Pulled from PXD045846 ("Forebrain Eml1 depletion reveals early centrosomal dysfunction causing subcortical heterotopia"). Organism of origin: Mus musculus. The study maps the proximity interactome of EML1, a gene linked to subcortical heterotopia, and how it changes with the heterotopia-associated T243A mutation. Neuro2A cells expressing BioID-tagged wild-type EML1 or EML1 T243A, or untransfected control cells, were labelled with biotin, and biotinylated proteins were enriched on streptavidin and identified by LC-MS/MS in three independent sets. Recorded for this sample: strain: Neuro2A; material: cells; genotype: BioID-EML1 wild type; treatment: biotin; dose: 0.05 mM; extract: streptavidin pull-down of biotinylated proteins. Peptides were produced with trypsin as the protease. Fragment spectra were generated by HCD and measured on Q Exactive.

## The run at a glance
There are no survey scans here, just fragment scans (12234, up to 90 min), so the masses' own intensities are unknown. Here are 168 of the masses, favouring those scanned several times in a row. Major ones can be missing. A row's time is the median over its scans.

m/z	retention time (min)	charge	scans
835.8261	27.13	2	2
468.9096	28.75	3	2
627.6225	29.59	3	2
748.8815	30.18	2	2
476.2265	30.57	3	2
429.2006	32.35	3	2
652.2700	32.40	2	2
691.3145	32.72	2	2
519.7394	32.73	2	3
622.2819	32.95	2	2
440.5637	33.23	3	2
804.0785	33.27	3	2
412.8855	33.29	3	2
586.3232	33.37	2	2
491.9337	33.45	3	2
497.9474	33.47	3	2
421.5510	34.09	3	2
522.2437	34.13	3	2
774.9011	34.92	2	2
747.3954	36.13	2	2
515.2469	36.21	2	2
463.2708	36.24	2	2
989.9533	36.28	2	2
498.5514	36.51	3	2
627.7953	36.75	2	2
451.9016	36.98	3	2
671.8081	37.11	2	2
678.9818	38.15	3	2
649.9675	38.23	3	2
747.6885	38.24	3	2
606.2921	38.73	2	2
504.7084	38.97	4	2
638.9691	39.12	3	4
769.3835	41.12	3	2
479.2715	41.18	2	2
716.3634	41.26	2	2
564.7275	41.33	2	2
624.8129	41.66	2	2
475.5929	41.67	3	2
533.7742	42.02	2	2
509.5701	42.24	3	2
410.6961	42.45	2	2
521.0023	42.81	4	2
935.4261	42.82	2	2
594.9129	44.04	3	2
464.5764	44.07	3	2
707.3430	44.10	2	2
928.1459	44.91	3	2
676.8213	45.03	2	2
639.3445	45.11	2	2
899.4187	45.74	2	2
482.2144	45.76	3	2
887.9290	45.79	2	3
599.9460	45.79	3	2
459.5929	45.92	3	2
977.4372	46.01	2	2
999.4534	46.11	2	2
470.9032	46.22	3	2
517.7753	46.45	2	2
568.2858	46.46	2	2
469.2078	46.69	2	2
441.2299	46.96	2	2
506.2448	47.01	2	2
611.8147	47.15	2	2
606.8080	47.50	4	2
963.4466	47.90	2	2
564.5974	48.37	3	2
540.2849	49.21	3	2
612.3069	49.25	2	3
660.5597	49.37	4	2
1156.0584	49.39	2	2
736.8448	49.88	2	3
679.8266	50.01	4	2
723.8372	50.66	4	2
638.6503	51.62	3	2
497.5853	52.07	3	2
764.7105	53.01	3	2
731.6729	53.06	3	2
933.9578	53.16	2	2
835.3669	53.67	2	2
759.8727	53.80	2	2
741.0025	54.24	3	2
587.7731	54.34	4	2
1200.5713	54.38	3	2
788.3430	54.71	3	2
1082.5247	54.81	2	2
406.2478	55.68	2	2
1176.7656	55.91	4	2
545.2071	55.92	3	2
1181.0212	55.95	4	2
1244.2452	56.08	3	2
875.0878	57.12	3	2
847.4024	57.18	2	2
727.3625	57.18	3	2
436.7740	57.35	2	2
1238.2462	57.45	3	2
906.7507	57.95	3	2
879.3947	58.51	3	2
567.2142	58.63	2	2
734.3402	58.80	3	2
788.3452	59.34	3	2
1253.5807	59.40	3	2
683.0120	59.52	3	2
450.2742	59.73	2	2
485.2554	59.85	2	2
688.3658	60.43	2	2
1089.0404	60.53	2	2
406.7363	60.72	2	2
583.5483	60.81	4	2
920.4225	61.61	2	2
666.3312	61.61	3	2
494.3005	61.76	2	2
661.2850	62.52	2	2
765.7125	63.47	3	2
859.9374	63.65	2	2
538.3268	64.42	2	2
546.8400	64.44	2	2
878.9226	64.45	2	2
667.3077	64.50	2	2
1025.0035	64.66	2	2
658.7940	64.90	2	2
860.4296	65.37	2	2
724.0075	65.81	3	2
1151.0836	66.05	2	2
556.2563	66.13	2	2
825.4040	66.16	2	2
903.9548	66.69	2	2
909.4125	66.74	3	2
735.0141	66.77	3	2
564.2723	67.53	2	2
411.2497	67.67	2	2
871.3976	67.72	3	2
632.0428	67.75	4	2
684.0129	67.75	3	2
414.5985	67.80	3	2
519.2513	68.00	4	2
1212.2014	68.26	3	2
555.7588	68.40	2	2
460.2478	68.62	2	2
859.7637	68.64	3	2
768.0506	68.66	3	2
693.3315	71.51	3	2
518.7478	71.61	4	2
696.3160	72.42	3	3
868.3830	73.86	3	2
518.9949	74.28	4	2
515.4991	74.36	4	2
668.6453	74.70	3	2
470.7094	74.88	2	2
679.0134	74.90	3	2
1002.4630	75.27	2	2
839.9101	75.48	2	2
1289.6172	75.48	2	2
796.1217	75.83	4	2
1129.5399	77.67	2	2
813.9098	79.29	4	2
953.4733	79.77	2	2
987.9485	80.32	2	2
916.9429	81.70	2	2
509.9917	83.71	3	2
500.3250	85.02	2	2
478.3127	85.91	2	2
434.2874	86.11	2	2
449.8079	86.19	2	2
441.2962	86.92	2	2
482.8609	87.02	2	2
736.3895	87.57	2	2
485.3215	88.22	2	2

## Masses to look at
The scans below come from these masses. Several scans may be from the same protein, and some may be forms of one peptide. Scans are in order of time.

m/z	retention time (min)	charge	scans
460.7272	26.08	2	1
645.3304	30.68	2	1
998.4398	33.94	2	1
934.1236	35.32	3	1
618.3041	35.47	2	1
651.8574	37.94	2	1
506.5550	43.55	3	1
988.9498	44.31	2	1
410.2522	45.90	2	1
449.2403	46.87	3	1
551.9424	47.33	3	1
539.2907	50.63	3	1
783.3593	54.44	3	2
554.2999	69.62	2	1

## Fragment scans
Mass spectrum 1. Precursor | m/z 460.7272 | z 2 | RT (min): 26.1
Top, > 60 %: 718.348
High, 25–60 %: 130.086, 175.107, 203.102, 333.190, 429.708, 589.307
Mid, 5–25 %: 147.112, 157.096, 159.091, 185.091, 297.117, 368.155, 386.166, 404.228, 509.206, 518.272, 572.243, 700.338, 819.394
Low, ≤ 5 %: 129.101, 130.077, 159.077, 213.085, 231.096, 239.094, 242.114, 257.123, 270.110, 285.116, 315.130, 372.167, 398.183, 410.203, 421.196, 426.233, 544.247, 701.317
Plausible peptides:
1. TTESPMVR (low, 50%)
2. none of these (low, 50%)
Fragment assignments: 589.307 = y5, 718.348 = y6 +E, 819.394 = y7 +T, 410.203 = y7(2+), 203.102 = b2 +TT, 700.338 = y6-H2O, 701.317 = y6-NH3, 185.091 = b2-H2O, 175.107 = a2, 213.085 = int. TE-H2O, 231.096 = int. TE

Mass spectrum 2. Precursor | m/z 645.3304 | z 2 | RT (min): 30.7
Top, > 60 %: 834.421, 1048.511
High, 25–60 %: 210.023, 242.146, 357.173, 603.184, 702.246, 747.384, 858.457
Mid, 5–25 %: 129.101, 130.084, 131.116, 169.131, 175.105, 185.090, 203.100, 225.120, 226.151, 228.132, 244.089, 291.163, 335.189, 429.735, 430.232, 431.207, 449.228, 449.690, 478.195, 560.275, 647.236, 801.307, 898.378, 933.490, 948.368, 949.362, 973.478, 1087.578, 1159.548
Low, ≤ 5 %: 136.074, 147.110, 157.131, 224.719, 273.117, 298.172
Plausible peptides: unassigned

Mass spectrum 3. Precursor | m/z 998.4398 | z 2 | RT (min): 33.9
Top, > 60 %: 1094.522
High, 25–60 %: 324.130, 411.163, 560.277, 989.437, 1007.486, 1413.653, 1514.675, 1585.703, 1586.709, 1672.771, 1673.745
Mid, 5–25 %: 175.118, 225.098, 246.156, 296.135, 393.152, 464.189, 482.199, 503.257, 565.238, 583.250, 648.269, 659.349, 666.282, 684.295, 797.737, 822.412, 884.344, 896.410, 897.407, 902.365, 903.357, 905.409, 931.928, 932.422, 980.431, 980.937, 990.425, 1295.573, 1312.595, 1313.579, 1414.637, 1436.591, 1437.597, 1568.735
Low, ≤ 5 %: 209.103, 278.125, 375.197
Plausible peptides: not identified

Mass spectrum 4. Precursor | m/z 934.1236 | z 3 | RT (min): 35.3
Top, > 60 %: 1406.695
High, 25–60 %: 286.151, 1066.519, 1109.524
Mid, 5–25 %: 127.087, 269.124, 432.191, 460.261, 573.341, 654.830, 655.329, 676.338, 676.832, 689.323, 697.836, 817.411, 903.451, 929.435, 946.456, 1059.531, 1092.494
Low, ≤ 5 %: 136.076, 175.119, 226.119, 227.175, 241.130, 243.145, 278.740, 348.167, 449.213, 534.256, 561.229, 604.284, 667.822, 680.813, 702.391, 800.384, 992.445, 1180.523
Plausible peptides: no peptide assigned

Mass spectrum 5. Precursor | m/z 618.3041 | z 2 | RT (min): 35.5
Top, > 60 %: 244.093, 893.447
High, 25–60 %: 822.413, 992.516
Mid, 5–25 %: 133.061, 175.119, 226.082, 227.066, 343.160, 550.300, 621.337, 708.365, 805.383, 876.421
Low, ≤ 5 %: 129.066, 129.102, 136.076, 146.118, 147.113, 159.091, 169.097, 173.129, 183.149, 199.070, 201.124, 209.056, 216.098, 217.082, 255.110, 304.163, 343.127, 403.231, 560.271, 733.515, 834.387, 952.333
Plausible peptides:
1. DQVANSAFVER (high, 99%)
Fragment assignments: 175.119 = y1 +R, 304.163 = y2 +E, 403.231 = y3 +V, 550.300 = y4 +F, 621.337 = y5 +A, 708.365 = y6 +S, 822.413 = y7 +N, 893.447 = y8 +A, 992.516 = y9 +V, 244.093 = b2 +DQ, 343.160 = b3 +V, 805.383 = y7-NH3, 876.421 = y8-NH3, 226.082 = b2-H2O, 227.066 = b2-NH3, 216.098 = a2

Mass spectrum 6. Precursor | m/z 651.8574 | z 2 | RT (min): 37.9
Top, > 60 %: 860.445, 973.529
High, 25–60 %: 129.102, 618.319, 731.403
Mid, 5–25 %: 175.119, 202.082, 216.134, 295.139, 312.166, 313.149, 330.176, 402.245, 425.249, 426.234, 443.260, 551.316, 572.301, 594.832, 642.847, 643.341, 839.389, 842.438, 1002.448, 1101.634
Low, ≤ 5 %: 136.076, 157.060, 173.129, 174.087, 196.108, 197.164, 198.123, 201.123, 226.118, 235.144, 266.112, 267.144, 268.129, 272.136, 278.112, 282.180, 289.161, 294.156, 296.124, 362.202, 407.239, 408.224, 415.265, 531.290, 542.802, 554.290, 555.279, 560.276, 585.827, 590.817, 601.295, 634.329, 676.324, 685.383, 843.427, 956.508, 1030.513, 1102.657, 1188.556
Plausible peptides:
1. NSKIEISELNR (fairly high, 90%)
Fragment assignments: 175.119 = y1 +R, 289.161 = y2 +N, 402.245 = y3 +L, 531.290 = y4 +E, 618.319 = y5 +S, 731.403 = y6 +I, 860.445 = y7 +E, 973.529 = y8 +I, 1101.634 = y9 +K, 551.316 = y9(2+), 594.832 = y10(2+) +S, 202.082 = b2 +NS, 330.176 = b3 +K, 443.260 = b4 +I, 572.301 = b5 +E, 685.383 = b6 +I, 272.136 = y2-NH3, 601.295 = y5-NH3, 842.438 = y7-H2O, 956.508 = y8-NH3, 542.802 = y9-NH3(2+), 585.827 = y10-H2O(2+), 312.166 = b3-H2O, 313.149 = b3-NH3, 425.249 = b4-H2O, 426.234 = b4-NH3, 554.290 = b5-H2O, 555.279 = b5-NH3, 174.087 = a2, 415.265 = a4, 642.847 = precursor-H2O(2+), 643.341 = precursor-NH3(2+), 173.129 = int. IS-CO, 198.123 = int. SK-H2O, 201.123 = int. IS, 216.134 = int. SK

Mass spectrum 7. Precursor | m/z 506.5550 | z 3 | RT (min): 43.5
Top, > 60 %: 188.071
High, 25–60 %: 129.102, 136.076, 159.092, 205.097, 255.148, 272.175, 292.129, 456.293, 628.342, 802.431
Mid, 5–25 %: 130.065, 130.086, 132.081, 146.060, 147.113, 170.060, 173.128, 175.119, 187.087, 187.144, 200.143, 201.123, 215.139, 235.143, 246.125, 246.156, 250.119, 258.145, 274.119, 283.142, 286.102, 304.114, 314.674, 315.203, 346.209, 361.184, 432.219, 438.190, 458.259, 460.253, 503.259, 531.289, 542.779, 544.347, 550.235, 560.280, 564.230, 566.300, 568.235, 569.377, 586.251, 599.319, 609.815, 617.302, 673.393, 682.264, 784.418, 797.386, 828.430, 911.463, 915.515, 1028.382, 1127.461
Plausible peptides: not identified

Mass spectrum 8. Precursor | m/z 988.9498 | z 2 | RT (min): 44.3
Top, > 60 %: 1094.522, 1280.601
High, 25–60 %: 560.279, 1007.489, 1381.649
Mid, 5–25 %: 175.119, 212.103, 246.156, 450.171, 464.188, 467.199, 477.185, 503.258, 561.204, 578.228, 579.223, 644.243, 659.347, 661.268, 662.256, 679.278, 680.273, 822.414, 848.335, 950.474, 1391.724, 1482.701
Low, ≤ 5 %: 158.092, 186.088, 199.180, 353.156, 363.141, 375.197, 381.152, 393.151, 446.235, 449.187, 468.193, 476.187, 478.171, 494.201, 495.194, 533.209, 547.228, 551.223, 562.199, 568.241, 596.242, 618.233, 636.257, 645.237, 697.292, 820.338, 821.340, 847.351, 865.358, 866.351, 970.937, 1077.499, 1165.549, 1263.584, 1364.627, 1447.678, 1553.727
Plausible peptides: not identified

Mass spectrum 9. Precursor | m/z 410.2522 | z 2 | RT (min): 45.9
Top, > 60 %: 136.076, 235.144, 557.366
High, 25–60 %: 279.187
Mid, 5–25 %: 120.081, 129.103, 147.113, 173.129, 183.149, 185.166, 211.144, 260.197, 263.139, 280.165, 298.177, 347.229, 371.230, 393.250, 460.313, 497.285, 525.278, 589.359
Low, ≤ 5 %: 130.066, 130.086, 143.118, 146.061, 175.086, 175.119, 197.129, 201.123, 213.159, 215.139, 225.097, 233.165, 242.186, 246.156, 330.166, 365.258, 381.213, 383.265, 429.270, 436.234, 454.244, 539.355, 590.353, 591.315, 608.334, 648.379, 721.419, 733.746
Plausible peptides:
1. YVPLSLK (high, 99%)
Fragment assignments: 147.113 = y1 +K, 260.197 = y2 +L, 347.229 = y3 +S, 460.313 = y4 +L, 557.366 = y5 +P, 279.187 = y5(2+), 263.139 = b2 +YV, 129.103 = y1-H2O, 130.086 = y1-NH3, 242.186 = y2-H2O, 539.355 = y5-H2O, 235.144 = a2, 173.129 = int. LS-CO, 183.149 = int. PL-CO, 197.129 = int. VP, 201.123 = int. LS, 211.144 = int. PL, 280.165 = int. PLS-H2O, 298.177 = int. PLS, 136.076 = Imm-Y

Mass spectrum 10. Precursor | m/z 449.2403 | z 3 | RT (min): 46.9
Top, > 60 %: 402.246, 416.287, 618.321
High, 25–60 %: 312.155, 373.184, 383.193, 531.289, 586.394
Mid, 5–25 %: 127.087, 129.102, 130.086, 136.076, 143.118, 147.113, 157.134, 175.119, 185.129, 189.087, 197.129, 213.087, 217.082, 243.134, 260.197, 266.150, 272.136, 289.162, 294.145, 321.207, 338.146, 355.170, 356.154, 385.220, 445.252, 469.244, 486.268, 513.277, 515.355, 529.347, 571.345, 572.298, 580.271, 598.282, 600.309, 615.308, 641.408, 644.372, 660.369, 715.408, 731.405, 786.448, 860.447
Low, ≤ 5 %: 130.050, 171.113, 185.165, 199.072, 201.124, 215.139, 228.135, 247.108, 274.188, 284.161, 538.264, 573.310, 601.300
Relative to scan 6, this peptide measures about 43.00 Da heavier. The peaks in common include scan 6's y1, y2, y3, y4, y5, y6 and y7. Shifted by that mass: scan 6's b3 to 373.184, b4 to 486.268, b5 to 615.308.
Plausible peptides:
1. NSK[+43.0058]IEISELNR (low, 50%)
2. [+43.0058]-NSKIEISELNR (very low, 35%)
Fragment assignments under the best match: 175.119 = y1 +R, 289.162 = y2 +N, 402.246 = y3 +L, 531.289 = y4 +E, 266.150 = y4(2+), 618.321 = y5 +S, 731.405 = y6 +I, 860.447 = y7 +E, 373.184 = b3 +NSK[+43.0058], 486.268 = b4 +I, 615.308 = b5 +E, 272.136 = y2-NH3, 385.220 = y3-NH3, 513.277 = y4-H2O, 600.309 = y5-H2O, 601.300 = y5-NH3, 355.170 = b3-H2O, 356.154 = b3-NH3, 469.244 = b4-NH3, 598.282 = b5-NH3, 189.087 = int. SE-CO, 199.072 = int. SE-H2O, 201.124 = int. IS, 215.139 = int. IE-CO, 217.082 = int. SE, 228.135 = int. LN, 243.134 = int. IE

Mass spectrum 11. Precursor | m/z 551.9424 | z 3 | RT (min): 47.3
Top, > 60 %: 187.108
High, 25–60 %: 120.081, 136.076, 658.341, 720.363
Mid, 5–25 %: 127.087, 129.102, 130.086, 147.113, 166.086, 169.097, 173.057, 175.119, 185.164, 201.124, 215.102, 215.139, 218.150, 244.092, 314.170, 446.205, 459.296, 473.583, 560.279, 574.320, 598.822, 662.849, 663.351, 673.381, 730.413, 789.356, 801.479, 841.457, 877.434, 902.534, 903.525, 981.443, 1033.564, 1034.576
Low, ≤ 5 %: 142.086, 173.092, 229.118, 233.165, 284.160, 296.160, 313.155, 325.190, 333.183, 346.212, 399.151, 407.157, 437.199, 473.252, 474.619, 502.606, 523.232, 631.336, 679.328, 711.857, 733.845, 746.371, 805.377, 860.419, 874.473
Plausible peptides:
1. DVDGAYMTKVDLQAK (high, 99%)
Fragment assignments: 147.113 = y1 +K, 218.150 = y2 +A, 346.212 = y3 +Q, 459.296 = y4 +L, 574.320 = y5 +D, 673.381 = y6 +V, 801.479 = y7 +K, 902.534 = y8 +T, 1033.564 = y9 +M, 598.822 = y10(2+) +Y, 662.849 = y12(2+) +GA, 720.363 = y13(2+) +D, 215.102 = b2 +DV, 981.443 = b9, 129.102 = y1-H2O, 130.086 = y1-NH3, 201.124 = y2-NH3, 711.857 = y13-NH3(2+), 187.108 = a2, 173.057 = int. DG, 229.118 = int. DL, 244.092 = int. DGA, 407.157 = int. DGAY, 136.076 = Imm-Y, 663.351 = y12(2+) M+1

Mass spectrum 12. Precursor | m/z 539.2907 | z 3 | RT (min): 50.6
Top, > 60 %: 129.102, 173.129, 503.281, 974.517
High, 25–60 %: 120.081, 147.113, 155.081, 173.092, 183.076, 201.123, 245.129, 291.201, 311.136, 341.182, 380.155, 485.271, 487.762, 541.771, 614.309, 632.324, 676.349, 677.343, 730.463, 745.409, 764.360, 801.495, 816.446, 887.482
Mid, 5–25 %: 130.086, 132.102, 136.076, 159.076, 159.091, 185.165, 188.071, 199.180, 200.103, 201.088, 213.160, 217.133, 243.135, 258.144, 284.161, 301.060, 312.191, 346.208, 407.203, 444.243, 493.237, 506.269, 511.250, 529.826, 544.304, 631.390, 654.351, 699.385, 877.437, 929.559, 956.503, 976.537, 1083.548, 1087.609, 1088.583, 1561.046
Plausible peptides:
1. EAQSLISAAIEP[+15.9949]DKK (medium, 70%)
2. none of these (very low, 30%)
Fragment assignments: 147.113 = y1 +K, 503.281 = y4 +P[+15.9949]DK, 632.324 = y5 +E, 745.409 = y6 +I, 816.446 = y7 +A, 887.482 = y8 +A, 444.243 = y8(2+), 974.517 = y9 +S, 487.762 = y9(2+), 1087.609 = y10 +I, 544.304 = y10(2+), 201.088 = b2 +EA, 129.102 = y1-H2O, 130.086 = y1-NH3, 485.271 = y4-H2O, 614.309 = y5-H2O, 956.503 = y9-H2O, 699.385 = y13-H2O(2+), 183.076 = b2-H2O, 311.136 = b3-H2O, 511.250 = b5-H2O, 173.092 = a2, 159.076 = int. SA, 173.129 = int. SL-CO, 200.103 = int. AQ, 201.123 = int. SL, 243.135 = int. IE

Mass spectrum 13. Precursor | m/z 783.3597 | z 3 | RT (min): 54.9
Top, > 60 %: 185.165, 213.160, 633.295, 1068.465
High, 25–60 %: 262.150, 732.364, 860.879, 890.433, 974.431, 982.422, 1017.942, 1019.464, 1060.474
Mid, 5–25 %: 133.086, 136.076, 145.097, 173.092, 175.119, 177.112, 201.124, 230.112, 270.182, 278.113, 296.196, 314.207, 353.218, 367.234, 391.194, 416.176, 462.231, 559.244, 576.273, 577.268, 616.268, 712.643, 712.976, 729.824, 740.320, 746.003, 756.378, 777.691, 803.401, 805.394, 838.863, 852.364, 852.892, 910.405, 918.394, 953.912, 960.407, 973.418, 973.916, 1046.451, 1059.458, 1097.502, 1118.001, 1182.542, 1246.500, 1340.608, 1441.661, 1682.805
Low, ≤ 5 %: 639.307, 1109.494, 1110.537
Plausible peptides:
1. LVTSPCCIVTSTYGWTANM[+15.9949]ER (very low, 25%)
2. LVTSPCCIVTSTYGW[+15.9949]TANMER (very low, 5%)
3. none of these (medium, 70%)
Fragment assignments under the best match: 175.119 = y1 +R, 974.431 = y17(2+), 1017.942 = y18(2+) +S, 1068.465 = y19(2+) +T, 712.643 = y19(3+), 1118.001 = y20(2+) +V, 213.160 = b2 +LV, 314.207 = b3 +T, 1059.458 = y19-H2O(2+), 1109.494 = y20-NH3(2+), 296.196 = b3-H2O, 185.165 = a2, 777.691 = precursor-NH3(3+), 136.076 = Imm-Y, 712.976 = y19(3+) M+1

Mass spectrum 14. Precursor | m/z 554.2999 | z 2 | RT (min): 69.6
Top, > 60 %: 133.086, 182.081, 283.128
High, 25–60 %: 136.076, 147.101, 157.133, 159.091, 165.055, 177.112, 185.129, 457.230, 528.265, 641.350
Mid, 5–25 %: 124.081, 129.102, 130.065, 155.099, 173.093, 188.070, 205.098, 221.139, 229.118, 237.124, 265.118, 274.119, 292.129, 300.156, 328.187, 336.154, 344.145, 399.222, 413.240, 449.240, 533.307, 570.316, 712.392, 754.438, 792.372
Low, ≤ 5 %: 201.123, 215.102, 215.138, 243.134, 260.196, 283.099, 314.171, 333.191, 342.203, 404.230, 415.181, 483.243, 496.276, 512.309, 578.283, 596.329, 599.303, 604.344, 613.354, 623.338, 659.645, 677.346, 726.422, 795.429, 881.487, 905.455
Plausible peptides:
1. LALDVEIATY (high, 99%)
Fragment assignments: 182.081 = y1 +Y, 283.128 = y2 +T, 185.129 = b2 +LA, 413.240 = b4 +LD, 512.309 = b5 +V, 641.350 = b6 +E, 754.438 = b7 +I, 265.118 = y2-H2O, 336.154 = y3-H2O, 449.240 = y4-H2O, 578.283 = y5-H2O, 677.346 = y6-H2O, 792.372 = y7-H2O, 905.455 = y8-H2O, 623.338 = b6-H2O, 157.133 = a2, 613.354 = a6, 173.093 = int. AT, 201.123 = int. LD-CO, 215.102 = int. DV, 215.138 = int. EI-CO, 229.118 = int. LD, 243.134 = int. EI, 300.156 = int. ALD, 314.171 = int. EIA, 328.187 = int. LDV, 342.203 = int. VEI, 344.145 = int. DVE, 399.222 = int. ALDV, 457.230 = int. LDVE, 136.076 = Imm-Y

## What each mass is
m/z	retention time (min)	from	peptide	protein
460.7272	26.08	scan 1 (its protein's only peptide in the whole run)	TTESPMVR (uncertain)	Dohh, if the peptide is right (rests on one peptide)
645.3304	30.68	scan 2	unknown	-
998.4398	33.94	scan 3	unknown	-
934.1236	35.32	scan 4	unknown	-
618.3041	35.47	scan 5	DQVANSAFVER	Hsp90aa1
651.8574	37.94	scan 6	NSKIEISELNR	KRT1 of Homo sapiens (or a close relative), a contaminant
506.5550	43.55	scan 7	unknown	-
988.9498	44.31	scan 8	unknown	-
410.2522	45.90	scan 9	YVPLSLK	Acot7
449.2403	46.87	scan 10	NSK[+43.0058]IEISELNR (site uncertain)	KRT1 of Homo sapiens (or a close relative), a contaminant
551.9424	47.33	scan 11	DVDGAYMTKVDLQAK	KRT1 of Homo sapiens (or a close relative), a contaminant
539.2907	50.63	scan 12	EAQSLISAAIEP[+15.9949]DKK (uncertain)	Srsf11, if the peptide is right
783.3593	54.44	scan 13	LVTSPCCIVTSTYGWTANM[+15.9949]ER (only a guess)	Hsp90aa1, if the peptide is right
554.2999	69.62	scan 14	LALDVEIATY	KRT2 of Homo sapiens (or a close relative), a contaminant

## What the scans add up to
- Scans 6, 10 and 11: 2 peptides of Keratin, type II cytoskeletal 1 (KRT1, P04264, Homo sapiens), a common contaminant. These scans cover residues 290-304 and 393-403 of its 644 residues.